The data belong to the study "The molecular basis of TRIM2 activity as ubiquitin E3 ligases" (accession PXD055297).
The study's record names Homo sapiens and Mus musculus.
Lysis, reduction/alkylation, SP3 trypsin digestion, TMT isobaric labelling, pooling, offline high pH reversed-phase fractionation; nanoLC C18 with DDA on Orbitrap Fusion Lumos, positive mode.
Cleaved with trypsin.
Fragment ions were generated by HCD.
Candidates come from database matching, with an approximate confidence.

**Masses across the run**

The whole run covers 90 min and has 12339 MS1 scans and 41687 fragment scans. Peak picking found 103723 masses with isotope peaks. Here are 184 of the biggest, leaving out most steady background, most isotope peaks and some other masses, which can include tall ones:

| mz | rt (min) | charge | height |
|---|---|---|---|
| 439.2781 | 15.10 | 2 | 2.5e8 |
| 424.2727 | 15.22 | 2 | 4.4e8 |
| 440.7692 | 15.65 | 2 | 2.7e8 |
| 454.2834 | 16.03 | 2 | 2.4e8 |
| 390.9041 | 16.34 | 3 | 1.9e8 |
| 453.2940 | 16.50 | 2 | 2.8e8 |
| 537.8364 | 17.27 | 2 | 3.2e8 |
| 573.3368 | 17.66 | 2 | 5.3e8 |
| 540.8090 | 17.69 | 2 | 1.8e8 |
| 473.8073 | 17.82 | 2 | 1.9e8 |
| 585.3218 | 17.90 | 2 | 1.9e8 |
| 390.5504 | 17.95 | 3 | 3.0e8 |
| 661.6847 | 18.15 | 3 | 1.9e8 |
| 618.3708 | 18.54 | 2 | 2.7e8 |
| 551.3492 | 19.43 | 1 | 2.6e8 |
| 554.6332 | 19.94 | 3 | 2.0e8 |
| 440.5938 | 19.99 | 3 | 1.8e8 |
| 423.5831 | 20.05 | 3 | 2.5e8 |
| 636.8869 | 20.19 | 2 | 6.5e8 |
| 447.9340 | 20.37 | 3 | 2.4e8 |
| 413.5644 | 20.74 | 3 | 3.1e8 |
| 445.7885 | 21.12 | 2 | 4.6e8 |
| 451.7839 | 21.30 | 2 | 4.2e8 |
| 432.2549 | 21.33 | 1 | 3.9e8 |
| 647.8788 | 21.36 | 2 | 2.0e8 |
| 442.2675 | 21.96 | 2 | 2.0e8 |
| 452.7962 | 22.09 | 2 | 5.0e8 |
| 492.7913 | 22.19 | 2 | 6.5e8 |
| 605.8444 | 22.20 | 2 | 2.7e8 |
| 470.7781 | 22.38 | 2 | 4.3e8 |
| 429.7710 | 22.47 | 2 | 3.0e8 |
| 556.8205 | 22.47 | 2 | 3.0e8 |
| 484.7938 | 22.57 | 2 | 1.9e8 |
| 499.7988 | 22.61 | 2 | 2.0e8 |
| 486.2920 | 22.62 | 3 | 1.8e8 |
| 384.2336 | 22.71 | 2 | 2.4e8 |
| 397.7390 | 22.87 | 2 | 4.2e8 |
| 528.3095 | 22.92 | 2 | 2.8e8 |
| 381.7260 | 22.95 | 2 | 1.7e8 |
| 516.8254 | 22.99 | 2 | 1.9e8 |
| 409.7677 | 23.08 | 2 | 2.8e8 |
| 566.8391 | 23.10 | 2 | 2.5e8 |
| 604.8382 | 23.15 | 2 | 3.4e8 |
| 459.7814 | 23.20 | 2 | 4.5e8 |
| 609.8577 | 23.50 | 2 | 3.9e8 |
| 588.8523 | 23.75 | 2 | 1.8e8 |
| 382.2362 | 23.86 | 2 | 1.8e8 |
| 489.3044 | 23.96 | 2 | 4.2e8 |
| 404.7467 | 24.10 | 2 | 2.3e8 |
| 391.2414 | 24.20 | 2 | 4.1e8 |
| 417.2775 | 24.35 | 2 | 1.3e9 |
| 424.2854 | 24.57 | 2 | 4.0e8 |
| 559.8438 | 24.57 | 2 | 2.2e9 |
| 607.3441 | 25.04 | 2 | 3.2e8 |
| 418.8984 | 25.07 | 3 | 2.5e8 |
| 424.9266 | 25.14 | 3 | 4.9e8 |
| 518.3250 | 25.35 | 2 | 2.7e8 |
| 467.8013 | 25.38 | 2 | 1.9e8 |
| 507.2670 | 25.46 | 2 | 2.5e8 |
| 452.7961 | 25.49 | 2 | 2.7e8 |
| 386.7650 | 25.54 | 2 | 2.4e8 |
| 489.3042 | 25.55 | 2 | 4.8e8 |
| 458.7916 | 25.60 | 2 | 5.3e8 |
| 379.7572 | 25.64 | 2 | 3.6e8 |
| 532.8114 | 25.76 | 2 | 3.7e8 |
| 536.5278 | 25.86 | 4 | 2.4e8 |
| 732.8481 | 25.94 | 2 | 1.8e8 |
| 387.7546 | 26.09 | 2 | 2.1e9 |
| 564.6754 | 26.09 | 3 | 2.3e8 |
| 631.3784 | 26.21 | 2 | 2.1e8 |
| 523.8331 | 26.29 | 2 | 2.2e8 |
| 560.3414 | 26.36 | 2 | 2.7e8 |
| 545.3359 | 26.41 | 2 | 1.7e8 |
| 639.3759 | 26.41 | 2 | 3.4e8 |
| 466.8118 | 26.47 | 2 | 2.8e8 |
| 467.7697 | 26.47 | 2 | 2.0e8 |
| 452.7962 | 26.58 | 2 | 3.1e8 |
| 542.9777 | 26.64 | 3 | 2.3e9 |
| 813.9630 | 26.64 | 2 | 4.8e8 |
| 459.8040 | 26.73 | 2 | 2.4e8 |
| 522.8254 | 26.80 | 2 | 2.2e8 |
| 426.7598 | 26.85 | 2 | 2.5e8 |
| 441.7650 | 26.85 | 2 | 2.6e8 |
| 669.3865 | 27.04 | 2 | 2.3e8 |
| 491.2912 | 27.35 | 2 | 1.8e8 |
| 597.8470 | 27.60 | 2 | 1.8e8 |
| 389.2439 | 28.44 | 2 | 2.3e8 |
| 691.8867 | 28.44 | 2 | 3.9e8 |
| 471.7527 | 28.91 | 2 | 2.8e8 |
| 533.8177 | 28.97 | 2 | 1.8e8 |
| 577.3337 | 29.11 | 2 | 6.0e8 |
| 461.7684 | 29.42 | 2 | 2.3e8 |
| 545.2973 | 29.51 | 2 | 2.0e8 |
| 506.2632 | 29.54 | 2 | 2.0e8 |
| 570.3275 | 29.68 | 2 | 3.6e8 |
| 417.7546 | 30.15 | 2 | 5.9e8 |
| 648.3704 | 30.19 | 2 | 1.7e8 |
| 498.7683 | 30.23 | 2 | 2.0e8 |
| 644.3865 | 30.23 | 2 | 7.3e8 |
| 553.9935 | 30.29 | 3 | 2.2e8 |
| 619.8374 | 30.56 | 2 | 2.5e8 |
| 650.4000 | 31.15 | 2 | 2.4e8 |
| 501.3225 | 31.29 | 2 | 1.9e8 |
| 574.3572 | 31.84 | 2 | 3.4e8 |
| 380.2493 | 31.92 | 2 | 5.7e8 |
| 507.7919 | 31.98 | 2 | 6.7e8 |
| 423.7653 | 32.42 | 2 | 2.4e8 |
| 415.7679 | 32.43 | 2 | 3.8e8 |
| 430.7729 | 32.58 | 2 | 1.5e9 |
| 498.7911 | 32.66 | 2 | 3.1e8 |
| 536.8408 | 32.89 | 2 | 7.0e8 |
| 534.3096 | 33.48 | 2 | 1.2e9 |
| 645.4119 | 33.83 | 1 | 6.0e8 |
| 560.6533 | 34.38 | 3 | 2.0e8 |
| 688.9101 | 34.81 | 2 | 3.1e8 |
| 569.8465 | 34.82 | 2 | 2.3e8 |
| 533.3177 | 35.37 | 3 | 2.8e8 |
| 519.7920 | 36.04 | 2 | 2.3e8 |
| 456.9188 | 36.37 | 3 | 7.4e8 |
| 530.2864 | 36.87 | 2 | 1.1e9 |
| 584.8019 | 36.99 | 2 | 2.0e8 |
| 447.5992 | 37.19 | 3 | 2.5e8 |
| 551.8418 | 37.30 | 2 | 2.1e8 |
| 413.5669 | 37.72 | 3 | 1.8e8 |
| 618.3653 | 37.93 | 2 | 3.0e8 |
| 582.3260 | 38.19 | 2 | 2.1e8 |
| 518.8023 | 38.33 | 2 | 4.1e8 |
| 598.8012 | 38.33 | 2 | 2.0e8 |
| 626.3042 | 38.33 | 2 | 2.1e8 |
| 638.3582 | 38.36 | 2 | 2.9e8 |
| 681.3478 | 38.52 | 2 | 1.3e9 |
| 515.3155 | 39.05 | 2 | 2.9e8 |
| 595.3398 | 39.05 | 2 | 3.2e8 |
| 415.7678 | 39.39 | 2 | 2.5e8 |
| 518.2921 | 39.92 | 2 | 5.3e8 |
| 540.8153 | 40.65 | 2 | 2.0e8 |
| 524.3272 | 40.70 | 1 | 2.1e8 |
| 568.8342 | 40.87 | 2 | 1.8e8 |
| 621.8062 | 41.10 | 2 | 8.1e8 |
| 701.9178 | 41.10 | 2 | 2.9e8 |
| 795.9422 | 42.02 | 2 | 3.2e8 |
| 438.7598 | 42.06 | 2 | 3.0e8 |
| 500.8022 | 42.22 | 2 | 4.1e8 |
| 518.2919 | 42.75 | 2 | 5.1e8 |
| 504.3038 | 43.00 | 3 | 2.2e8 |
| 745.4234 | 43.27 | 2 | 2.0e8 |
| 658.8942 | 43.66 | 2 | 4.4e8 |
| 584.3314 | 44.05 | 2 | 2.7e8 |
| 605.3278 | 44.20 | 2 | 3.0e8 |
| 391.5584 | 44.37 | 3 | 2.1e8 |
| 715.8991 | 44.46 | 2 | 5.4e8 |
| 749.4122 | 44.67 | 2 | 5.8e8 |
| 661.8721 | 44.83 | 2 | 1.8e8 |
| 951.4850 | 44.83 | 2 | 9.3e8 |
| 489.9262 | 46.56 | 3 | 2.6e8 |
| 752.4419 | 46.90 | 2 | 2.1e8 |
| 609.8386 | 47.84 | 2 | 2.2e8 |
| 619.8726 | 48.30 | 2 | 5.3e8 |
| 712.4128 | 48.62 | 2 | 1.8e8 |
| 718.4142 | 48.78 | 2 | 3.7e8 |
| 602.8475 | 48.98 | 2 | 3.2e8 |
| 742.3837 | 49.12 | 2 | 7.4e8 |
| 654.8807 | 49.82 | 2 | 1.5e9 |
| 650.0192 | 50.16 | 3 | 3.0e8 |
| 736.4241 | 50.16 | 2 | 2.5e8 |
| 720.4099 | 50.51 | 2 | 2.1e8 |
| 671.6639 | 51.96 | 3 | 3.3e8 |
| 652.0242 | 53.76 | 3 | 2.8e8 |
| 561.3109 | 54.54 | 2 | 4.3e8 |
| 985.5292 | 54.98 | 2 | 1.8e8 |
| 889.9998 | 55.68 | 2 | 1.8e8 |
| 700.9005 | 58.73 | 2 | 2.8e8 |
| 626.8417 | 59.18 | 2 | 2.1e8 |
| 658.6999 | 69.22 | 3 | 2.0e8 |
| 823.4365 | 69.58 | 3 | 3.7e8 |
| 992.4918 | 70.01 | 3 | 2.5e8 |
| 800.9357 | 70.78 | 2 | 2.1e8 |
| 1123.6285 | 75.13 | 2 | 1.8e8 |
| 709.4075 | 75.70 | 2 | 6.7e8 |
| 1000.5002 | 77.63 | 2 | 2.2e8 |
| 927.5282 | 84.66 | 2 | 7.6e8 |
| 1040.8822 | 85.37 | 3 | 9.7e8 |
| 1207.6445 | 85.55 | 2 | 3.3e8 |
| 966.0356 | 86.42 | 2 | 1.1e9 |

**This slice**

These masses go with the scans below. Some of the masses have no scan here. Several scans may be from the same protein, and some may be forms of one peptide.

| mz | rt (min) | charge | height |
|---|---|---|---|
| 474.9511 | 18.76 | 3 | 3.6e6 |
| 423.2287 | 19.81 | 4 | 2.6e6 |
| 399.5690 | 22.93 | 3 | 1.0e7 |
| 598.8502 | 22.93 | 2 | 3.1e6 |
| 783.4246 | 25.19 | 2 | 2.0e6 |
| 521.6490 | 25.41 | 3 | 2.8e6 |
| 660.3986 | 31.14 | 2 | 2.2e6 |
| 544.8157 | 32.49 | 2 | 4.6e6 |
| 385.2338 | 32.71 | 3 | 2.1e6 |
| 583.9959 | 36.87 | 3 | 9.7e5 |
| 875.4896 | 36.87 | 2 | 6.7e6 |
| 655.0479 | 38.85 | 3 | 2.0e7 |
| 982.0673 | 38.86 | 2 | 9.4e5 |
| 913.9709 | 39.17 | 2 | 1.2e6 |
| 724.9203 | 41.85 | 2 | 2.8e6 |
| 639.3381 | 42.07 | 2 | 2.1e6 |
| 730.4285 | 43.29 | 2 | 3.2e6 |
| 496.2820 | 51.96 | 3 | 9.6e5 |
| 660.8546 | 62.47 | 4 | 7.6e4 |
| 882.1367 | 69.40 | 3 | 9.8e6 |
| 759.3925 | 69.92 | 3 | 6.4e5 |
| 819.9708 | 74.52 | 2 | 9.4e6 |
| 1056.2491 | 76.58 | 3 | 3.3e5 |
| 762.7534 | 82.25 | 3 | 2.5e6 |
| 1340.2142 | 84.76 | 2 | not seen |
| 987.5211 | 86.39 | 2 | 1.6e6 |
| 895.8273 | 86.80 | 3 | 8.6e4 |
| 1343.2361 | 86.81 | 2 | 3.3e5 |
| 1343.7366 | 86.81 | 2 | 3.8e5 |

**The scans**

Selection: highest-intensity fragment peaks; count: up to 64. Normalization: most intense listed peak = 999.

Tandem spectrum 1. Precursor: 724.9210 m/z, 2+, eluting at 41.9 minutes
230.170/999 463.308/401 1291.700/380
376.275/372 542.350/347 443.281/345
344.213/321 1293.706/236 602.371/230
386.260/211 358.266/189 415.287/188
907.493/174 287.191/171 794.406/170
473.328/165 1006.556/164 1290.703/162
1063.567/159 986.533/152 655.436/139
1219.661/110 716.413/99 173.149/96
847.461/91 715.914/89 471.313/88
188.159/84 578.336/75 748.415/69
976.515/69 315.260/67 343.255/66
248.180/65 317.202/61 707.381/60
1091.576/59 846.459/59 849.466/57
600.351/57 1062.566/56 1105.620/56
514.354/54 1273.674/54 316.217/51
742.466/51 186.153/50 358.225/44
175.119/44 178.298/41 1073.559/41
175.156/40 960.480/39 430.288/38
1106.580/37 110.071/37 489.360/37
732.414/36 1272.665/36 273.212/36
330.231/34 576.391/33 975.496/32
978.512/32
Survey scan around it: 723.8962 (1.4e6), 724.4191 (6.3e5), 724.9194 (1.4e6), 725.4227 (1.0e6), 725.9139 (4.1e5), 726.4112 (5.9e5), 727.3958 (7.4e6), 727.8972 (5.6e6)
Interpretation: [+229.1629]-NVVLSEDSK[+229.1629] (almost certain)
From: a variant or close relative of DNA mismatch repair protein Msh3 (Msh3, P13705)
Annotated peaks: y1 at 376.275, y2 at 463.308, y3 at 578.336, y4 at 707.381, y5 at 794.406, y6 at 907.493, y7 at 1006.556, y8 at 1105.620, b1 at 344.213, b2 at 443.281, b3 at 542.350, b4 at 655.436, b5 at 742.466, b7 at 986.533, b8 at 1073.559, y1-H2O at 358.266, a1 at 316.217, a2 at 415.287, a3 at 514.354, precursor-H2O++ at 715.914, precursor-NH3++ at 716.413, cleaved tag at 230.170

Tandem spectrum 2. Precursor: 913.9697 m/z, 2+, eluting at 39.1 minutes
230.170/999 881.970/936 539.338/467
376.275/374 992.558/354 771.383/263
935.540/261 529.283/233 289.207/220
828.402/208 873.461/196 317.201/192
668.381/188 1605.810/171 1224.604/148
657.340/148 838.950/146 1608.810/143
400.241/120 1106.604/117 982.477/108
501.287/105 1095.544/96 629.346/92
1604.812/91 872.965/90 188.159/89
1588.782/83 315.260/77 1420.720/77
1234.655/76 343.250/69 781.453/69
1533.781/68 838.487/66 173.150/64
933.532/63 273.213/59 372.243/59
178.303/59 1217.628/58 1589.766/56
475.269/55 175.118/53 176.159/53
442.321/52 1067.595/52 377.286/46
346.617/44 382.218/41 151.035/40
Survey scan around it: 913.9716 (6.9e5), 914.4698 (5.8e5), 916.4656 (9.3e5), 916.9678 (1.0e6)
Interpretation: [+229.1629]-SM[+15.9949]EQNGPGLEYK[+229.1629] (almost certain)
From: Neural cell adhesion molecule L1-like protein (Chl1, P70232)
Annotated peaks: y1 at 376.275, y2 at 539.338, y3 at 668.381, y5 at 838.487, y6 at 935.540, y7 at 992.558, y8 at 1106.604, y9 at 1234.655, b1 at 317.201, y9-NH3 at 1217.628, b2-CH4SO at 400.241, b3-CH4SO at 529.283, b4-CH4SO at 657.340, b5-CH4SO at 771.383, b6-CH4SO at 828.402, b8-CH4SO at 982.477, b10-CH4SO at 1224.604, a1 at 289.207, precursor-CH4SO++ at 881.970, cleaved tag at 230.170

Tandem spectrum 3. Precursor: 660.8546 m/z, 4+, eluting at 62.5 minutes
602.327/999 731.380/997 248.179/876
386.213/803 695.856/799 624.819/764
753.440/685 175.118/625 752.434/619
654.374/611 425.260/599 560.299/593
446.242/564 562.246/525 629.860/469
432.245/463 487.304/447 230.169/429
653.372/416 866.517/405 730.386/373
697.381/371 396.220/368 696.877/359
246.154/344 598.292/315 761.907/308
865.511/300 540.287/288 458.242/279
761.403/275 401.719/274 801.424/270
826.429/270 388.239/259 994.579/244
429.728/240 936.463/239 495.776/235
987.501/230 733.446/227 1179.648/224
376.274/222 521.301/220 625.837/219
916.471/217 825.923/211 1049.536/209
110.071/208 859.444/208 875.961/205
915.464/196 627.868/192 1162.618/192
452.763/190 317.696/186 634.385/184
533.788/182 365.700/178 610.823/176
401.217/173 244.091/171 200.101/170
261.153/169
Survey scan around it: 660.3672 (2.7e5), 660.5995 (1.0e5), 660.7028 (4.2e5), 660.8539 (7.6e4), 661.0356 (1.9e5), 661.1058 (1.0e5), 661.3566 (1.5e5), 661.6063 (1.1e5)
Interpretation: [+229.1629]-SAVDQAGGAQIVIDHLRSLC[+57.0215]SIT (highly likely)
From: Rap1 GTPase-GDP dissociation stimulator 1 (RAP1GDS1, P52306, Homo sapiens)
Annotated peaks: y22++ at 1162.618, b2 at 388.239, b3 at 487.304, b4 at 602.327, b5 at 730.386, b6 at 801.424, b8 at 915.464, b17+++ at 654.374, immonium H at 110.071, cleaved tag at 230.169, b8 iso1 at 916.471

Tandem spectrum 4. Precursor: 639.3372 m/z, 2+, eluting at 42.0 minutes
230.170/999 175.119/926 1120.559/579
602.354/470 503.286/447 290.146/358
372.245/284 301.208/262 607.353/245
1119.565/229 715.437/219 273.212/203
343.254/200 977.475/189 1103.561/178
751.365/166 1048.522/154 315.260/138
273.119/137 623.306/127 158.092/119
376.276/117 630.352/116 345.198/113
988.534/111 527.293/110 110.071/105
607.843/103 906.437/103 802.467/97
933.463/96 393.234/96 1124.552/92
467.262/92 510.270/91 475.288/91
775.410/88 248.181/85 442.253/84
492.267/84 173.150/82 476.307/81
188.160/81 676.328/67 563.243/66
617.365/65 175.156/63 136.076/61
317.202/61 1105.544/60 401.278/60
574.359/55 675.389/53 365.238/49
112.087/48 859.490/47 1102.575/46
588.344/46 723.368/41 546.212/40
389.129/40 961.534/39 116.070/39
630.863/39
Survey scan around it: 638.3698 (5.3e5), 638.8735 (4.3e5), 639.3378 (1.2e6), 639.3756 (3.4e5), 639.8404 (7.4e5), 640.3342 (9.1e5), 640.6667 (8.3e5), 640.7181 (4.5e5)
Interpretation: [+229.1629]-AAMVLSGEDR (almost certain)
From: Splicing regulator SDE2 (Sde2, Q8K1J5)
Annotated peaks: y1 at 175.119, y2 at 290.146, y5 at 563.243, y6 at 676.328, y8 at 906.437, y9 at 977.475, b1 at 301.208, b2 at 372.245, b3 at 503.286, b4 at 602.354, b5 at 715.437, b6 at 802.467, b7 at 859.490, b8 at 988.534, b9 at 1103.561, y1-NH3 at 158.092, y2-NH3 at 273.119, y5-NH3 at 546.212, a1 at 273.212, a3 at 475.288, a4 at 574.359, SGED internal at 389.129, immonium R-NH3 at 112.087, cleaved tag at 230.170

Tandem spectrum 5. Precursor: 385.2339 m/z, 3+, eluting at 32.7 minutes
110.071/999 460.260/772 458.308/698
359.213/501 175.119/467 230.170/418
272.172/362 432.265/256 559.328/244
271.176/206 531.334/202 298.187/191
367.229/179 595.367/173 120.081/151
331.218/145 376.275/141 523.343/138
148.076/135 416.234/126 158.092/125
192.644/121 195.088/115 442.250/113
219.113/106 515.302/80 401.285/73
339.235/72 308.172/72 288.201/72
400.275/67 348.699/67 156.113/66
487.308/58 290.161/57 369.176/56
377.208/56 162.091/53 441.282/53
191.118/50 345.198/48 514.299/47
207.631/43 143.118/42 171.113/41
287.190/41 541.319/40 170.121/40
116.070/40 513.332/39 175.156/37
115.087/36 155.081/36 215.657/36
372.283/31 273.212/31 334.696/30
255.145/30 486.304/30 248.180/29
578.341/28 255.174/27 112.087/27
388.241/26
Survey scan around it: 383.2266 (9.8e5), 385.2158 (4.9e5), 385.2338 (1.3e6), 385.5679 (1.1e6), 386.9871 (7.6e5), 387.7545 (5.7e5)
Interpretation: [+229.1629]-ETVHGLLR (almost certain)
From: Neural cell adhesion molecule L1-like protein (Chl1, P70232)
Annotated peaks: y1 at 175.119, y2 at 288.201, y3 at 401.285, y4 at 458.308, y5 at 595.367, y5++ at 298.187, b1 at 359.213, b2 at 460.260, b3 at 559.328, b4++ at 348.699, b5++ at 377.208, y1-NH3 at 158.092, y2-NH3 at 271.176, y4-NH3 at 441.282, y5-NH3 at 578.341, b2-H2O at 442.250, b3-H2O at 541.319, a1 at 331.218, a2 at 432.265, a3 at 531.334, GL-CO internal at 143.118, GL internal at 171.113, HG internal at 195.088, HGL internal at 308.172, immonium H at 110.071, immonium R-NH3 at 112.087, cleaved tag at 230.170

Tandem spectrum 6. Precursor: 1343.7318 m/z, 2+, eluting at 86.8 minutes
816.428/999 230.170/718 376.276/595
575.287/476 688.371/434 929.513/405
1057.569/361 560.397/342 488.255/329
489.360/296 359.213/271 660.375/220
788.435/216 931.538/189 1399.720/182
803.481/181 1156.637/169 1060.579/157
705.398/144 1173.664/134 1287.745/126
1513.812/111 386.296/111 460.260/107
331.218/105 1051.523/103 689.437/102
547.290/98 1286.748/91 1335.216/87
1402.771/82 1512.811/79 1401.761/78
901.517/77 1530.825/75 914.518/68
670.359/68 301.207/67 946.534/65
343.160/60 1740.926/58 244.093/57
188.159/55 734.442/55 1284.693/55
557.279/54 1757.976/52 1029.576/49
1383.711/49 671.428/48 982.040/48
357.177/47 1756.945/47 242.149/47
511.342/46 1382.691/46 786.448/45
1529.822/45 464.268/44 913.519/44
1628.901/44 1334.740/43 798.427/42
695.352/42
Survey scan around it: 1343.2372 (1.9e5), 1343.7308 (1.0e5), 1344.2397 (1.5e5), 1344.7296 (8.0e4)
Interpretation: [+229.1629]-EESLQIQVQDILEQNEALK[+229.1629] isolated at M+1 (highly likely)
From: Kinectin (Ktn1, Q61595)
Annotated peaks: y1 at 376.276, y2 at 489.360, y3 at 560.397, y4 at 689.437, y5 at 803.481, y6 at 931.538, y7 at 1060.579, y8 at 1173.664, y9 at 1286.748, y10 at 1401.761, y11 at 1529.822, y12 at 1628.901, y13 at 1756.945, b1 at 359.213, b2 at 488.255, b3 at 575.287, b4 at 688.371, b5 at 816.428, b6 at 929.513, b7 at 1057.569, b8 at 1156.637, b9 at 1284.693, b10 at 1399.720, b11 at 1512.811, y4-H2O at 671.428, y5-NH3 at 786.448, y6-H2O at 913.519, y6-NH3 at 914.518, b3-H2O at 557.279, b4-H2O at 670.359, b10-NH3 at 1382.691, a1 at 331.218, a2 at 460.260, a3 at 547.290, a4 at 660.375, a5 at 788.435, a6 at 901.517, a7 at 1029.576, LQ internal at 242.149, QD internal at 244.093, VQD internal at 343.160, QDI internal at 357.177, cleaved tag at 230.170, y9 iso1 at 1287.745, y10 iso1 at 1402.771, b11 iso1 at 1513.812, y11 iso1 at 1530.825

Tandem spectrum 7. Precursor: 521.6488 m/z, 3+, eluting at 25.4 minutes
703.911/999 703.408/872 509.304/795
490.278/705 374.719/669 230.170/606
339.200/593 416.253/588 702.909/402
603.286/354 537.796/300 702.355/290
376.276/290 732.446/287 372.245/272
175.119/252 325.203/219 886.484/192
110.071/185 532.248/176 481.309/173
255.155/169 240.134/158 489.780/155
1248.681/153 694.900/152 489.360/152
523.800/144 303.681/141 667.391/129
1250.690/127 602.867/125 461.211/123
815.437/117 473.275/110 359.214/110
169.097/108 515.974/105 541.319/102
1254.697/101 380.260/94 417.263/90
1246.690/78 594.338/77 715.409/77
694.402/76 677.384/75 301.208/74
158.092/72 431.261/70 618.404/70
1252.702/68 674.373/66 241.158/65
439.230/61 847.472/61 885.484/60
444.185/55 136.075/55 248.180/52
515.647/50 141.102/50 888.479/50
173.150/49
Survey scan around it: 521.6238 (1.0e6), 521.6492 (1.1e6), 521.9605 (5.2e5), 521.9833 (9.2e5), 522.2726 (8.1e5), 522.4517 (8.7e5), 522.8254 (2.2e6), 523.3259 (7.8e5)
Interpretation: [+229.1629]-EK[+229.1629]DNEIK[+229.1629] (almost certain)
From: Kinectin (Ktn1, Q61595)
Annotated peaks: y1 at 376.276, y2 at 489.360, y3 at 618.404, y4 at 732.446, y5 at 847.472, y6++ at 602.867, b1 at 359.214, b3++ at 416.253, b4++ at 473.275, b5++ at 537.796, b6++ at 594.338, precursor-H2O+++ at 515.647, precursor-NH3+++ at 515.974, cleaved tag at 230.170

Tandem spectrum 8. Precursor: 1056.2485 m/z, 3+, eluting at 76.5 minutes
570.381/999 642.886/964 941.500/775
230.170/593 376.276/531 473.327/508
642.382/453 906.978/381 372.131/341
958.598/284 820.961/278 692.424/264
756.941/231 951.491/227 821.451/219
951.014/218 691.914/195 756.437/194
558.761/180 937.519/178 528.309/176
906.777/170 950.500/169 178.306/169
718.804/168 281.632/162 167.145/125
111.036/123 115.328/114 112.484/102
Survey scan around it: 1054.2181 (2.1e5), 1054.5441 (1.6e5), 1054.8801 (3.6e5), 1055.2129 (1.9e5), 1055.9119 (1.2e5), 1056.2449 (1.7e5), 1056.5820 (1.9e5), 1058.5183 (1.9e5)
Interpretation: [+229.1629]-EK[+229.1629]IEPIDVEEGDSIVLPC[+57.0215]NPPK[+229.1629] isolated at M+1 (almost certain)
From: Neural cell adhesion molecule L1-like protein (Chl1, P70232)
Annotated peaks: y1 at 376.276, y2 at 473.327, y3 at 570.381, y6 at 941.500, b4 at 958.598, b7++ at 642.382, b8++ at 691.914, b9++ at 756.437, b10++ at 820.961, b12++ at 906.978, b13++ at 950.500, PC[+57.0215]N internal at 372.131, cleaved tag at 230.170, b7++ iso1 at 642.886, b9++ iso1 at 756.941

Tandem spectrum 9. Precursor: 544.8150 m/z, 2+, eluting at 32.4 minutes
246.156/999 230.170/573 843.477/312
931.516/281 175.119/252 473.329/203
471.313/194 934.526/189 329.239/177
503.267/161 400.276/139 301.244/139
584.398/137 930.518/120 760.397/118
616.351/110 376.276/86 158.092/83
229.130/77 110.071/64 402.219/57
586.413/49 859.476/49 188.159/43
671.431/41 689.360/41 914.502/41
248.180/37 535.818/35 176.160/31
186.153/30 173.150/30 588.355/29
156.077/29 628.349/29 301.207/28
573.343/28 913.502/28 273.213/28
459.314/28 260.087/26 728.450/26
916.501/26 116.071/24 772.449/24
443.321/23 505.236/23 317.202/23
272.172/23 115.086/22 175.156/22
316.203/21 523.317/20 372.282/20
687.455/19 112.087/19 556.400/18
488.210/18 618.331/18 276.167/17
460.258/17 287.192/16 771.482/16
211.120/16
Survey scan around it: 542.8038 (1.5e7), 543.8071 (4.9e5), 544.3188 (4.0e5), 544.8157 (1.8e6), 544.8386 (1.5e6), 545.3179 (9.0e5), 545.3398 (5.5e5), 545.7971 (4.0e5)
Interpretation: [+229.1629]-VAALSGDAR (almost certain)
From: Origin recognition complex subunit 1 (Orc1, Q9Z1N2)
Annotated peaks: y1 at 175.119, y2 at 246.156, y5 at 505.236, y7 at 689.360, y8 at 760.397, b1 at 329.239, b2 at 400.276, b3 at 471.313, b4 at 584.398, b5 at 671.431, b6 at 728.450, b7 at 843.477, y1-NH3 at 158.092, y2-NH3 at 229.130, y5-NH3 at 488.210, a1 at 301.244, a2 at 372.282, a3 at 443.321, a4 at 556.400, SGD internal at 260.087, immonium R-NH3 at 112.087, cleaved tag at 230.170

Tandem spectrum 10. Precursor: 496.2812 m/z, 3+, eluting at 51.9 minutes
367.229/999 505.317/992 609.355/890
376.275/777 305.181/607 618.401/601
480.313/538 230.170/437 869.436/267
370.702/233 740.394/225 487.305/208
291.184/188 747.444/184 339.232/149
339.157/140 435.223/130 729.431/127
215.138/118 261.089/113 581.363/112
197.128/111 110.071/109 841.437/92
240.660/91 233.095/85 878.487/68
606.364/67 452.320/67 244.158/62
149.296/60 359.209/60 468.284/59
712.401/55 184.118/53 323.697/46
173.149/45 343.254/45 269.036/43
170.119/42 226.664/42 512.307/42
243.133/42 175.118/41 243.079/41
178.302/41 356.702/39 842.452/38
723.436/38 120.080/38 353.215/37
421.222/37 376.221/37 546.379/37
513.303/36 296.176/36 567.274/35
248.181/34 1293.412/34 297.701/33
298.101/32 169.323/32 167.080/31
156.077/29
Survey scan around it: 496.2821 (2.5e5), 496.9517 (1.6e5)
Interpretation: [+229.1629]-HLEMELEK[+229.1629] (almost certain)
From: Kinectin (Ktn1, Q61595)
Annotated peaks: y1 at 376.275, y2 at 505.317, y3 at 618.401, y4 at 747.444, y5 at 878.487, b1 at 367.229, b1++ at 184.118, b2 at 480.313, b2++ at 240.660, b3 at 609.355, b3++ at 305.181, b4 at 740.394, b4++ at 370.702, b5 at 869.436, b5++ at 435.223, y2-H2O at 487.305, y2-H2O++ at 244.158, y4-H2O at 729.431, b3-H2O++ at 296.176, a1 at 339.232, a2 at 452.320, a3 at 581.363, a4 at 712.401, a5 at 841.437, LE-CO internal at 215.138, EM-CO internal at 233.095, EM-H2O internal at 243.079, LE internal at 243.133, EM internal at 261.089, immonium H at 110.071, cleaved tag at 230.170

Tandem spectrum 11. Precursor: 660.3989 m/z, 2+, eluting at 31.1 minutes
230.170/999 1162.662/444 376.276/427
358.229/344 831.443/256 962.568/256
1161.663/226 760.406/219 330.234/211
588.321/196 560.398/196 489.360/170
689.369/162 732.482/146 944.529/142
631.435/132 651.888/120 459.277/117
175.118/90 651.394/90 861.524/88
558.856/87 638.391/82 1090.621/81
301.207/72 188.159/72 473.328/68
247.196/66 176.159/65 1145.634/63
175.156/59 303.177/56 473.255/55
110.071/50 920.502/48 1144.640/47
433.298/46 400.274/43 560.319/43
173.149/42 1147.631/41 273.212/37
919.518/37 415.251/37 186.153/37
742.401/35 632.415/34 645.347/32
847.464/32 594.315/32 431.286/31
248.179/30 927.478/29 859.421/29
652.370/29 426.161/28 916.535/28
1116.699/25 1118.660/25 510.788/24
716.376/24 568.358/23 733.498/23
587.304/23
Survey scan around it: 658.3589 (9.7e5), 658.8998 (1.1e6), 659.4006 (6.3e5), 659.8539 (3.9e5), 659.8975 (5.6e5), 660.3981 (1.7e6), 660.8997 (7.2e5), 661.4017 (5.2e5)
Interpretation: [+229.1629]-QTETAALK[+229.1629] (almost certain)
From: DNA mismatch repair protein Msh3 (Msh3, P13705)
Annotated peaks: y1 at 376.276, y2 at 489.360, y3 at 560.398, y4 at 631.435, y5 at 732.482, y6 at 861.524, y7 at 962.568, b1 at 358.229, b2 at 459.277, b3 at 588.321, b4 at 689.369, b5 at 760.406, b6 at 831.443, b7 at 944.529, b5-H2O at 742.401, a1 at 330.234, a2 at 431.286, a7 at 916.535, precursor-H2O++ at 651.394, precursor-NH3++ at 651.888, cleaved tag at 230.170

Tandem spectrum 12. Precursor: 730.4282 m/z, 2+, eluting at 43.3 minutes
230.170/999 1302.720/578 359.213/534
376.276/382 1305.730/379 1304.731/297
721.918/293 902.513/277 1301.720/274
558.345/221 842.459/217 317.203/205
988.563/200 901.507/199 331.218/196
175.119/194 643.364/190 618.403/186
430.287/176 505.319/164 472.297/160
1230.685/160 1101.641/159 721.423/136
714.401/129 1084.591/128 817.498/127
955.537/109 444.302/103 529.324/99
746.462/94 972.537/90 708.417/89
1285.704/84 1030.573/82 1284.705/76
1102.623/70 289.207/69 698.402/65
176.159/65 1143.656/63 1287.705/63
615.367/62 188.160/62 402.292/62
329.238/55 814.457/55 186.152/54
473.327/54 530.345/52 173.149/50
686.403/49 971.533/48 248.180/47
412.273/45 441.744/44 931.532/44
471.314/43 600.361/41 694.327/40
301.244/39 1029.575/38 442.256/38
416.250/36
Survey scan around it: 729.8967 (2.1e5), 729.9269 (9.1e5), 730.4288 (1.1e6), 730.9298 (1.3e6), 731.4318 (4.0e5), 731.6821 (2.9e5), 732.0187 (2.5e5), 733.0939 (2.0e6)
Interpretation: [+229.1629]-EIGNAQLEK[+229.1629] (almost certain)
From: Kinectin (Ktn1, Q61595)
Annotated peaks: y1 at 376.276, y2 at 505.319, y3 at 618.403, y4 at 746.462, y5 at 817.498, y6 at 931.532, y7 at 988.563, y8 at 1101.641, b1 at 359.213, b2 at 472.297, b3 at 529.324, b4 at 643.364, b5 at 714.401, b6 at 842.459, b7 at 955.537, b8 at 1084.591, y7-NH3 at 971.533, a1 at 331.218, a2 at 444.302, a4 at 615.367, a5 at 686.403, a6 at 814.457, precursor-H2O++ at 721.423, precursor-NH3++ at 721.918, cleaved tag at 230.170

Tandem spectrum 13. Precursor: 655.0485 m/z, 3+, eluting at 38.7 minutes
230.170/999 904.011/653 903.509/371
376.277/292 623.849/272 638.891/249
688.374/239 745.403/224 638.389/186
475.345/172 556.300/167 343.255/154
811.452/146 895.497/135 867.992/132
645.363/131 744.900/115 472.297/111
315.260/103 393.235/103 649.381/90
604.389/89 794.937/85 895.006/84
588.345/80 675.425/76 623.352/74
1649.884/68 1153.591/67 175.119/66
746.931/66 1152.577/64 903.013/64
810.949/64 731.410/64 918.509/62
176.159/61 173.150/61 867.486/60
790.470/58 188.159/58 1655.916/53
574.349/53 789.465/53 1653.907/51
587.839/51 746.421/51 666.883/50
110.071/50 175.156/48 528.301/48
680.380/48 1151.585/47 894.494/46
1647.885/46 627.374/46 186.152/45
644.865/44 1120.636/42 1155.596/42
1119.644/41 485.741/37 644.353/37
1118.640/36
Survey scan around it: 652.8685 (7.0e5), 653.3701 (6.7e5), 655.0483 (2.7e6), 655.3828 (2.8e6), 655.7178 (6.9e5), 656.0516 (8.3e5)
Interpretation: [+229.1629]-IETDK[+229.1629]ENAEVK[+229.1629] (almost certain)
From: Kinectin (Ktn1, Q61595)
Annotated peaks: y1 at 376.277, y2 at 475.345, y3 at 604.389, y4 at 675.425, y5 at 789.465, y6 at 918.509, y7++ at 638.389, y9++ at 746.421, y10++ at 810.949, b1 at 343.255, b2 at 472.297, b4 at 688.374, b6++ at 587.839, b7++ at 644.865, b8++ at 680.380, b9++ at 744.900, a1 at 315.260, precursor-NH3+++ at 649.381, cleaved tag at 230.170, y7++ iso1 at 638.891

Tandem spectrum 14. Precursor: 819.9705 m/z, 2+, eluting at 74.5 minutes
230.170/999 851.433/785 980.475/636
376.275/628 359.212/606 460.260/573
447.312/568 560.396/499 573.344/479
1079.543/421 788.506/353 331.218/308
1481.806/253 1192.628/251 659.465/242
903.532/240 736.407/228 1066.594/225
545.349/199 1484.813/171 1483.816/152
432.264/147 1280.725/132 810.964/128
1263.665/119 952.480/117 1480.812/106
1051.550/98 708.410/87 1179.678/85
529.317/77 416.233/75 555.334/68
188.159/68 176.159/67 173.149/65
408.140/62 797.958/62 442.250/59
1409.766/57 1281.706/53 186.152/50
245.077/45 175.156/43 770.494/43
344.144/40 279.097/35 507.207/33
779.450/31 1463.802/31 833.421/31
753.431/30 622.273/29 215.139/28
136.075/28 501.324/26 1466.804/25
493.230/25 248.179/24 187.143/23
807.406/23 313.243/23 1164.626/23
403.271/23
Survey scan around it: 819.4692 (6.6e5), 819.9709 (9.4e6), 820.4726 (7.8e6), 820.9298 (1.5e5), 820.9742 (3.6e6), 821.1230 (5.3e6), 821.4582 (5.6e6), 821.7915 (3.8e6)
Interpretation: [+229.1629]-ETLYDEVLAK[+229.1629] (almost certain)
From: Kinectin (Ktn1, Q61595)
Annotated peaks: y1 at 376.275, y2 at 447.312, y3 at 560.396, y4 at 659.465, y5 at 788.506, y6 at 903.532, y7 at 1066.594, y8 at 1179.678, y9 at 1280.725, b1 at 359.212, b2 at 460.260, b3 at 573.344, b4 at 736.407, b5 at 851.433, b6 at 980.475, b7 at 1079.543, b8 at 1192.628, b9 at 1263.665, y5-H2O at 770.494, b2-H2O at 442.250, b3-H2O at 555.334, b5-H2O at 833.421, a1 at 331.218, a2 at 432.264, a3 at 545.349, a4 at 708.410, a6 at 952.480, a7 at 1051.550, a8 at 1164.626, precursor-H2O++ at 810.964, TL-CO internal at 187.143, TL internal at 215.139, DE internal at 245.077, YD internal at 279.097, DEV internal at 344.144, YDE internal at 408.140, TLYD internal at 493.230, YDEV internal at 507.207, immonium Y at 136.075, cleaved tag at 230.170

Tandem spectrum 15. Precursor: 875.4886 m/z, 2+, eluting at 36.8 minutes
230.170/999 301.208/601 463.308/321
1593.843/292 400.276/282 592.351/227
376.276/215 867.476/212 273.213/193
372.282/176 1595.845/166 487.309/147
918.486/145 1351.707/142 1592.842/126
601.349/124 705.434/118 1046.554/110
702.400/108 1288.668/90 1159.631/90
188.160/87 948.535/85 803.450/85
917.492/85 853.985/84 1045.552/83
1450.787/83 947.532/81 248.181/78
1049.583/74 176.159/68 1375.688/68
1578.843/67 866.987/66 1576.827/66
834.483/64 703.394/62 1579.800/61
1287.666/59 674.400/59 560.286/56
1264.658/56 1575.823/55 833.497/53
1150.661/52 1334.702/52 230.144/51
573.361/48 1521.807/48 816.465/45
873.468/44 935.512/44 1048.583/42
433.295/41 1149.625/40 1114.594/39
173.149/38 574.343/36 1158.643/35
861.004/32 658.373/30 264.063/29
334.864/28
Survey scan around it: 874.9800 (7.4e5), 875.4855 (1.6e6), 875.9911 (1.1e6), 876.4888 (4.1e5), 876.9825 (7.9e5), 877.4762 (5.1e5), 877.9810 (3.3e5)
Interpretation: [+229.1629]-AVSNTTNQLESK[+229.1629] (almost certain)
From: Kinectin (Ktn1, Q61595)
Annotated peaks: y1 at 376.276, y2 at 463.308, y3 at 592.351, y4 at 705.434, y5 at 833.497, y6 at 947.532, y7 at 1048.583, y8 at 1149.625, b1 at 301.208, b2 at 400.276, b3 at 487.309, b4 at 601.349, b5 at 702.400, b6 at 803.450, b7 at 917.492, b8 at 1045.552, b9 at 1158.643, b10 at 1287.666, y3-H2O at 574.343, y5-NH3 at 816.465, a1 at 273.213, a2 at 372.282, a5 at 674.400, precursor-NH3++ at 866.987, cleaved tag at 230.170, y6 iso1 at 948.535, b10 iso1 at 1288.668

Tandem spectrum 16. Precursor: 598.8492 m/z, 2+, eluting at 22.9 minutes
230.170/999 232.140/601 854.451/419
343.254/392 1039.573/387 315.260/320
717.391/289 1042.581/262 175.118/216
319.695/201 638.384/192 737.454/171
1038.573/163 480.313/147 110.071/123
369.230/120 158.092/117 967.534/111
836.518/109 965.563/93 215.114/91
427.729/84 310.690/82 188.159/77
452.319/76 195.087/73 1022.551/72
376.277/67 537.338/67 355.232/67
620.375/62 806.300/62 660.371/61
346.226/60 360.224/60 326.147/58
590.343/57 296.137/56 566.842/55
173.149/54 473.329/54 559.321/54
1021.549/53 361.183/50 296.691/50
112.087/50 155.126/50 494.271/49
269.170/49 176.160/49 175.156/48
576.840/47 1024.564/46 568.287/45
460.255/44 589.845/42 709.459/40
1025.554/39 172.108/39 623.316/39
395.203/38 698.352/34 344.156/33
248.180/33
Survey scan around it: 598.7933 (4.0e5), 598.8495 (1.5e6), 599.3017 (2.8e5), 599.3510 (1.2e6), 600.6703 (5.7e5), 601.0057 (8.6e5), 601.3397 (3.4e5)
Interpretation: [+229.1629]-LHGTVVEGR (almost certain)
From: RNA binding protein fox-1 homolog 1 (Rbfox1, Q9JJ43) (or a close relative)
Annotated peaks: y1 at 175.118, y2 at 232.140, y3 at 361.183, y4 at 460.255, y5 at 559.321, y6 at 660.371, y7 at 717.391, y8 at 854.451, y8++ at 427.729, b1 at 343.254, b2 at 480.313, b3 at 537.338, b4 at 638.384, b4++ at 319.695, b5 at 737.454, b5++ at 369.230, b6 at 836.518, b7 at 965.563, y1-NH3 at 158.092, y2-NH3 at 215.114, y3-NH3 at 344.156, b4-H2O at 620.375, b4-H2O++ at 310.690, b5-H2O++ at 360.224, a1 at 315.260, a2 at 452.319, a5 at 709.459, precursor-H2O++ at 589.845, precursor-NH3++ at 590.343, HG internal at 195.087, HGT internal at 296.137, HGTV internal at 395.203, immonium H at 110.071, immonium R-NH3 at 112.087, cleaved tag at 230.170

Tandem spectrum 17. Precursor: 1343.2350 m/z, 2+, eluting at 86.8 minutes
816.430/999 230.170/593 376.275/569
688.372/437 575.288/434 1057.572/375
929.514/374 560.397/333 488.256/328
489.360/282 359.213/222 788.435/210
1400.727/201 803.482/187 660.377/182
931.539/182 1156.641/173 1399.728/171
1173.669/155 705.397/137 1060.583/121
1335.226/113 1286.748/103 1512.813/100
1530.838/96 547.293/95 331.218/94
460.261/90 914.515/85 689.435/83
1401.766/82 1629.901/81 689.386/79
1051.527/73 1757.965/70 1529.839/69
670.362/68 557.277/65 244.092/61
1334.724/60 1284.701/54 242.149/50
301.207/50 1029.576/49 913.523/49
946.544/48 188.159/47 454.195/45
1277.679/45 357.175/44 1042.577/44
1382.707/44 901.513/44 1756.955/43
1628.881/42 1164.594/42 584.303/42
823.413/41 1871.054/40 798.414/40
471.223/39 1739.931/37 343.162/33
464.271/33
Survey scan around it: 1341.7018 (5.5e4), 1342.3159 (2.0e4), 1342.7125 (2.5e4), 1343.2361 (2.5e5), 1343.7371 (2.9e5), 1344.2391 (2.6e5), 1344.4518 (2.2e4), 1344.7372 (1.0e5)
Interpretation: [+229.1629]-EESLQIQVQDILEQNEALK[+229.1629] (almost certain)
From: Kinectin (Ktn1, Q61595)
Annotated peaks: y1 at 376.275, y2 at 489.360, y3 at 560.397, y4 at 689.435, y5 at 803.482, y6 at 931.539, y7 at 1060.583, y8 at 1173.669, y9 at 1286.748, y10 at 1401.766, y11 at 1529.839, y13 at 1756.955, b1 at 359.213, b2 at 488.256, b3 at 575.288, b4 at 688.372, b5 at 816.430, b6 at 929.514, b7 at 1057.572, b8 at 1156.641, b9 at 1284.701, b10 at 1399.728, b11 at 1512.813, y6-H2O at 913.523, y6-NH3 at 914.515, y7-H2O at 1042.577, y13-NH3 at 1739.931, b3-H2O at 557.277, b4-H2O at 670.362, b5-H2O at 798.414, b10-NH3 at 1382.707, a1 at 331.218, a2 at 460.261, a3 at 547.293, a4 at 660.377, a5 at 788.435, a7 at 1029.576, precursor-NH3++ at 1334.724, LQ internal at 242.149, QD internal at 244.092, VQD internal at 343.162, QDI internal at 357.175, QVQD internal at 471.223, cleaved tag at 230.170, precursor-NH3++ iso1 at 1335.226, b10 iso1 at 1400.727, y11 iso1 at 1530.838, y13 iso1 at 1757.965

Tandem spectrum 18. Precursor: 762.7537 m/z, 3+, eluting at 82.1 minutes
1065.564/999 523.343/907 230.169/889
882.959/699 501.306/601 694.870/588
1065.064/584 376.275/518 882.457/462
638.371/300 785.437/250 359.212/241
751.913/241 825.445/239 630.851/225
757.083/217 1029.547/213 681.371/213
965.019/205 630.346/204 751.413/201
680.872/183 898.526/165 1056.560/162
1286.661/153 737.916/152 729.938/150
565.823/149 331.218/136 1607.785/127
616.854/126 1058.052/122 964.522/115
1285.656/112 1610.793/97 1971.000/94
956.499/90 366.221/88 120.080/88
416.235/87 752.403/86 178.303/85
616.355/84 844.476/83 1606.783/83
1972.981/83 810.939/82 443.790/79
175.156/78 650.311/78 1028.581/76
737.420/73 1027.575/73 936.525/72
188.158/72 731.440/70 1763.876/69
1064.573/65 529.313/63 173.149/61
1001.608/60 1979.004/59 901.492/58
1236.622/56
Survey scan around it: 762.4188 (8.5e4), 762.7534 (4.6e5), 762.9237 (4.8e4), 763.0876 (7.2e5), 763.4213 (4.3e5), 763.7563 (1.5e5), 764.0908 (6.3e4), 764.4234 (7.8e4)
Interpretation: [+229.1629]-EGLK[+229.1629]DEEELFDFK[+229.1629] (almost certain)
From: PHD finger protein 20-like protein 1 (Phf20l1, Q8CCJ9)
Annotated peaks: y1 at 376.275, y2 at 523.343, y3 at 638.371, y4 at 785.437, y5 at 898.526, y6 at 1027.575, y8 at 1285.656, y12++ at 964.522, b1 at 359.212, b2 at 416.235, b3 at 529.313, b4++ at 443.790, b5 at 1001.608, b5++ at 501.306, b6++ at 565.823, b7++ at 630.346, b8++ at 694.870, b9++ at 751.413, b11++ at 882.457, a1 at 331.218, precursor-NH3+++ at 757.083, immonium F at 120.080, cleaved tag at 230.169, b7++ iso1 at 630.851, b9++ iso1 at 751.913, b11++ iso1 at 882.959, y12++ iso1 at 965.019, y6 iso1 at 1028.581, y8 iso1 at 1286.661

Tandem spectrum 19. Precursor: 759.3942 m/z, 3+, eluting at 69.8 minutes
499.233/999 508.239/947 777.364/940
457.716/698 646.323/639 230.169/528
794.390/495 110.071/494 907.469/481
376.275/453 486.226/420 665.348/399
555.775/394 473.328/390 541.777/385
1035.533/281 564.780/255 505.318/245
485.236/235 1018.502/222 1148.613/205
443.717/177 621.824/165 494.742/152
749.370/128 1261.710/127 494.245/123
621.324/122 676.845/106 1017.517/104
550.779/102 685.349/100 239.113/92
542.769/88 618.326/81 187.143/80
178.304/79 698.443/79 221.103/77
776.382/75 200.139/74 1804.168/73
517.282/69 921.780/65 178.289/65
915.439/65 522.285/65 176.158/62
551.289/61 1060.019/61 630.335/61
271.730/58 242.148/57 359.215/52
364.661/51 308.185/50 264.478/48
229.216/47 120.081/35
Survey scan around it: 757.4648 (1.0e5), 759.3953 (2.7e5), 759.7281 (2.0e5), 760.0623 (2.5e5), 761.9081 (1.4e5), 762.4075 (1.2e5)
Interpretation: [+229.1629]-EASEMHTLLQLEC[+57.0215]EK[+229.1629] (almost certain)
From: Kinectin (Ktn1, Q61595)
Annotated peaks: y1 at 376.275, y2 at 505.318, y3 at 665.348, y4 at 794.390, y5 at 907.469, y6 at 1035.533, y7 at 1148.613, y8 at 1261.710, b1 at 359.215, b3 at 517.282, b4 at 646.323, b5 at 777.364, b6++ at 457.716, b7++ at 508.239, b8++ at 564.780, b9++ at 621.324, b10++ at 685.349, y4-H2O at 776.382, y6-H2O at 1017.517, y6-NH3 at 1018.502, b7-H2O++ at 499.233, b8-H2O++ at 555.775, b10-NH3++ at 676.845, a4 at 618.326, a5 at 749.370, HT-H2O internal at 221.103, HT internal at 239.113, LQ internal at 242.148, immonium H at 110.071, cleaved tag at 230.169, b9++ iso1 at 621.824

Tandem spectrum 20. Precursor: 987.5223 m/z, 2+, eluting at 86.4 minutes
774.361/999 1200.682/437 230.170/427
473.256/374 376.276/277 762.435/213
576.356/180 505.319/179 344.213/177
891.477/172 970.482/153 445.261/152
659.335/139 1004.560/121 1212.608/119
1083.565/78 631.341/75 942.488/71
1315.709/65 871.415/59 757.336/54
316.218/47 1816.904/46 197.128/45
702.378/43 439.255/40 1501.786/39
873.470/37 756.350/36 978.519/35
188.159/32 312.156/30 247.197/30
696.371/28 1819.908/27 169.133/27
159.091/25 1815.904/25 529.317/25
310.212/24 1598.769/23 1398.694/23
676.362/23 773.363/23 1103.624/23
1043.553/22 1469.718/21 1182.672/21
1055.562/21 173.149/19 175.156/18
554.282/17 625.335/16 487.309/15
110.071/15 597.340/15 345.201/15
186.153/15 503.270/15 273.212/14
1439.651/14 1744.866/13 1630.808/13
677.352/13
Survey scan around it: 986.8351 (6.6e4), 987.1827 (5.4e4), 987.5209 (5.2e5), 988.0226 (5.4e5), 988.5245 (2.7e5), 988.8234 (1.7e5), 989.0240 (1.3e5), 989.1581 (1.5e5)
Interpretation: [+229.1629]-NEWDPVIEWAEK[+229.1629] (almost certain)
From: ATP synthase mitochondrial F1 complex assembly factor 2 (Atpaf2, Q91YY4)
Annotated peaks: y1 at 376.276, y2 at 505.319, y3 at 576.356, y4 at 762.435, y5 at 891.477, y6 at 1004.560, y7 at 1103.624, y8 at 1200.682, y9 at 1315.709, y10 at 1501.786, b1 at 344.213, b2 at 473.256, b3 at 659.335, b4 at 774.361, b5 at 871.415, b6 at 970.482, b7 at 1083.565, b8 at 1212.608, b9 at 1398.694, b10 at 1469.718, b11 at 1598.769, y2-H2O at 487.309, y5-H2O at 873.470, y8-H2O at 1182.672, b4-H2O at 756.350, b4-NH3 at 757.336, a1 at 316.218, a2 at 445.261, a3 at 631.341, a6 at 942.488, precursor-H2O++ at 978.519, PV-CO internal at 169.133, PV internal at 197.128, PVI internal at 310.212, DPV internal at 312.156, PVIE internal at 439.255, PVIEW internal at 625.335, PVIEWA internal at 696.371, immonium W at 159.091, cleaved tag at 230.170

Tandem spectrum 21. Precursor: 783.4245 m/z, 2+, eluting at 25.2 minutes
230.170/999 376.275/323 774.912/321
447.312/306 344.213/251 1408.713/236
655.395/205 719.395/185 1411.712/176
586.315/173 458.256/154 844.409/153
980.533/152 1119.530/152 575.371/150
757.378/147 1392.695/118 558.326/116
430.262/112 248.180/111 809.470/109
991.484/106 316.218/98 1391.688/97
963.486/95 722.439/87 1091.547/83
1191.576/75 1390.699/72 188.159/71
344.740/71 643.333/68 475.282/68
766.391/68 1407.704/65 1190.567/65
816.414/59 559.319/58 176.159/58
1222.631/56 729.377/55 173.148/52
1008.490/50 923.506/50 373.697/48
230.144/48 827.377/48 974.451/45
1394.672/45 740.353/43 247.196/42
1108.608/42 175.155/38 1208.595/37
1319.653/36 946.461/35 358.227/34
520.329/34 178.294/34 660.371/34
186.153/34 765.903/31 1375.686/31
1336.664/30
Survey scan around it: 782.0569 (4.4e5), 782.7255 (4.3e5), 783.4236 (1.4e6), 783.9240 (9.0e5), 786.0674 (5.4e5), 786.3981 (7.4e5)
Interpretation: [+229.1629]-NNQGNSFQAK[+229.1629] (almost certain)
From: PHD finger protein 20-like protein 1 (Phf20l1, Q8CCJ9)
Annotated peaks: y1 at 376.275, y2 at 447.312, y3 at 575.371, y4 at 722.439, y5 at 809.470, y6 at 923.506, y7 at 980.533, y9 at 1222.631, b1 at 344.213, b2 at 458.256, b3 at 586.315, b4 at 643.333, b5 at 757.378, b6 at 844.409, b7 at 991.484, b8 at 1119.530, b9 at 1190.567, b5-NH3 at 740.353, b6-NH3 at 827.377, b7-NH3 at 974.451, a1 at 316.218, a2 at 430.262, a3 at 558.326, a6 at 816.414, a7 at 963.486, a8 at 1091.547, precursor-NH3++ at 774.912, cleaved tag at 230.170, b9 iso1 at 1191.576

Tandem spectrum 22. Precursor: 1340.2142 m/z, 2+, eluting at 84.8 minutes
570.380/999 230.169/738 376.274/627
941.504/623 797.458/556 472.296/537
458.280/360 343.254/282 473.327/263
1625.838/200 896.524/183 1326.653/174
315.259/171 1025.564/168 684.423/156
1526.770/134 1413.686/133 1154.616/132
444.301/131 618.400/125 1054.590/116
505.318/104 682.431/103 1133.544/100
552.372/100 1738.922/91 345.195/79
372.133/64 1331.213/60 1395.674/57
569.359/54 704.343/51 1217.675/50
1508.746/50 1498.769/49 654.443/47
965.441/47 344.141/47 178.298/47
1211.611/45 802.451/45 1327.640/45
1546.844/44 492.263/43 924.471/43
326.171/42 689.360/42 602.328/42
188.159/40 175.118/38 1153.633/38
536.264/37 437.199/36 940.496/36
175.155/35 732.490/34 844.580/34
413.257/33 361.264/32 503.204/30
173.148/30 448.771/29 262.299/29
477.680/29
Interpretation: [+229.1629]-IEPIDVEEGDSIVLPC[+57.0215]NPPK[+229.1629] (almost certain)
From: Neural cell adhesion molecule L1-like protein (Chl1, P70232)
Annotated peaks: y1 at 376.274, y2 at 473.327, y3 at 570.380, y4 at 684.423, y6 at 941.504, y7 at 1054.590, b1 at 343.254, b2 at 472.296, b4 at 682.431, b5 at 797.458, b6 at 896.524, b7 at 1025.564, b8 at 1154.616, b10 at 1326.653, b11 at 1413.686, b12 at 1526.770, b13 at 1625.838, b14 at 1738.922, y3-H2O at 552.372, y6-NH3 at 924.471, b11-H2O at 1395.674, b12-H2O at 1508.746, a1 at 315.259, a2 at 444.301, a12 at 1498.769, precursor-H2O++ at 1331.213, PID internal at 326.171, DVE internal at 344.141, PC[+57.0215]N internal at 372.133, cleaved tag at 230.169

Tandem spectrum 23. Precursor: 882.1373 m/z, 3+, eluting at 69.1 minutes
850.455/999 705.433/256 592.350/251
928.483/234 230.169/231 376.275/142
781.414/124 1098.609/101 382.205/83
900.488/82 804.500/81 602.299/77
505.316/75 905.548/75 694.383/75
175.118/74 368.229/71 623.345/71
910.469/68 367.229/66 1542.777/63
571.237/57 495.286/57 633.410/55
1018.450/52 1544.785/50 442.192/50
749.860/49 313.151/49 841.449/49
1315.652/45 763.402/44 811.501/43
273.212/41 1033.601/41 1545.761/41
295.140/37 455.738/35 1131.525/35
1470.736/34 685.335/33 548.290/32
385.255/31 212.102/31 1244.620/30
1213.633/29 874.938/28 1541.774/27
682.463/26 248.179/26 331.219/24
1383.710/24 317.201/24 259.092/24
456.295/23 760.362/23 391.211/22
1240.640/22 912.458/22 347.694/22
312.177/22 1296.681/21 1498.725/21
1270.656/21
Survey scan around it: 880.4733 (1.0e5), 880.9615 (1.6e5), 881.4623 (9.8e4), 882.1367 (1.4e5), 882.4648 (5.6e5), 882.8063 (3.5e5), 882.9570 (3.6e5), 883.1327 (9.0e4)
Interpretation: [+229.1629]-HQQASFPSQEELQTVISEK[+229.1629] (almost certain)
From: Kinectin (Ktn1, Q61595)
Annotated peaks: y1 at 376.275, y2 at 505.316, y3 at 592.350, y4 at 705.433, y5 at 804.500, y6 at 905.548, y7 at 1033.601, b1 at 367.229, b2 at 495.286, b3 at 623.345, b3++ at 312.177, b4 at 694.383, b4++ at 347.694, b5 at 781.414, b5++ at 391.211, b6 at 928.483, b10++ at 685.335, b11++ at 749.860, y13-NH3++ at 850.455, b5-H2O at 763.402, b5-H2O++ at 382.205, b6-H2O at 910.469, b6-H2O++ at 455.738, a6 at 900.488, EE internal at 259.092, PSQ-H2O internal at 295.140, PSQ internal at 313.151, PSQE internal at 442.192, PSQEE internal at 571.237, cleaved tag at 230.169

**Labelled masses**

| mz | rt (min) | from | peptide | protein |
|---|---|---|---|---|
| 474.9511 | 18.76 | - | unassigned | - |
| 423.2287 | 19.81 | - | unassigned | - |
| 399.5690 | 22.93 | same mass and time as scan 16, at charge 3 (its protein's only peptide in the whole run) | [+229.1629]-LHGTVVEGR | Rbfox1 (or a close relative) (rests on one peptide) |
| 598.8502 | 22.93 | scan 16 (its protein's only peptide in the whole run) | [+229.1629]-LHGTVVEGR | Rbfox1 (or a close relative) (rests on one peptide) |
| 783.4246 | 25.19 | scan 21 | [+229.1629]-NNQGNSFQAK[+229.1629] | Phf20l1 |
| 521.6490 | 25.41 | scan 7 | [+229.1629]-EK[+229.1629]DNEIK[+229.1629] | Ktn1 |
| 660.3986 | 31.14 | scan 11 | [+229.1629]-QTETAALK[+229.1629] | Msh3 |
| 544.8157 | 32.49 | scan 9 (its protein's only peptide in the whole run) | [+229.1629]-VAALSGDAR | Orc1 (rests on one peptide) |
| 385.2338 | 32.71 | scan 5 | [+229.1629]-ETVHGLLR | Chl1 |
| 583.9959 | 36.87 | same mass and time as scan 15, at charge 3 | [+229.1629]-AVSNTTNQLESK[+229.1629] | Ktn1 |
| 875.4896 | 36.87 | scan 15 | [+229.1629]-AVSNTTNQLESK[+229.1629] | Ktn1 |
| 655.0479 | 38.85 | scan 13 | [+229.1629]-IETDK[+229.1629]ENAEVK[+229.1629] | Ktn1 |
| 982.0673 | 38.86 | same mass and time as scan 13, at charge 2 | [+229.1629]-IETDK[+229.1629]ENAEVK[+229.1629] | Ktn1 |
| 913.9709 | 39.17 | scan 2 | [+229.1629]-SM[+15.9949]EQNGPGLEYK[+229.1629] | Chl1 |
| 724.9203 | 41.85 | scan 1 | [+229.1629]-NVVLSEDSK[+229.1629] | a variant or close relative of Msh3 |
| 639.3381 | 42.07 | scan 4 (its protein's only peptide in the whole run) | [+229.1629]-AAMVLSGEDR | Sde2 (rests on one peptide) |
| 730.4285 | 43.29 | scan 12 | [+229.1629]-EIGNAQLEK[+229.1629] | Ktn1 |
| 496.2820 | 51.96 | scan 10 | [+229.1629]-HLEMELEK[+229.1629] | Ktn1 |
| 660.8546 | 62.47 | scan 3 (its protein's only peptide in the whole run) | [+229.1629]-SAVDQAGGAQIVIDHLRSLC[+57.0215]SIT | RAP1GDS1 (rests on one peptide) |
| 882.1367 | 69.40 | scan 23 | [+229.1629]-HQQASFPSQEELQTVISEK[+229.1629] | Ktn1 |
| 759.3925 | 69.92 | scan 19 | [+229.1629]-EASEMHTLLQLEC[+57.0215]EK[+229.1629] | Ktn1 |
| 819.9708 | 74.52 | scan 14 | [+229.1629]-ETLYDEVLAK[+229.1629] | Ktn1 |
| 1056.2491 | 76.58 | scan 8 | [+229.1629]-EK[+229.1629]IEPIDVEEGDSIVLPC[+57.0215]NPPK[+229.1629] isolated at M+1 | Chl1 |
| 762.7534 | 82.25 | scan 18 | [+229.1629]-EGLK[+229.1629]DEEELFDFK[+229.1629] | Phf20l1 |
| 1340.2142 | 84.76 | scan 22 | [+229.1629]-IEPIDVEEGDSIVLPC[+57.0215]NPPK[+229.1629] | Chl1 |
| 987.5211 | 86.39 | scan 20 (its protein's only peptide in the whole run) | [+229.1629]-NEWDPVIEWAEK[+229.1629] | Atpaf2 (rests on one peptide) |
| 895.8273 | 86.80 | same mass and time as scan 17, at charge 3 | [+229.1629]-EESLQIQVQDILEQNEALK[+229.1629] | Ktn1 |
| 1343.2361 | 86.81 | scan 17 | [+229.1629]-EESLQIQVQDILEQNEALK[+229.1629] | Ktn1 |
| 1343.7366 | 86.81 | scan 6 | [+229.1629]-EESLQIQVQDILEQNEALK[+229.1629] isolated at M+1 | Ktn1 |

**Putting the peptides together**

- Scans 1 and 11: 2 peptides of DNA mismatch repair protein Msh3 (Msh3, P13705) or of its close relatives.
- Scans 2, 5, 8 and 22: 4 peptides of Neural cell adhesion molecule L1-like protein (Chl1, P70232). These scans cover residues 136-157, 737-748 and 836-843 of its 1209 residues.
- Scans 6, 7, 10, 12, 13, 14, 15, 17, 19 and 23: 9 peptides of Kinectin (Ktn1, Q61595). These scans cover residues 31-40, 276-286, 435-446, 567-585, 847-855, 917-923, 962-980, 1100-1114 and 1184-1191 of its 1327 residues.
- Scans 18 and 21: 2 peptides of PHD finger protein 20-like protein 1 (Phf20l1, Q8CCJ9). These scans cover residues 76-88 and 265-274 of its 1013 residues.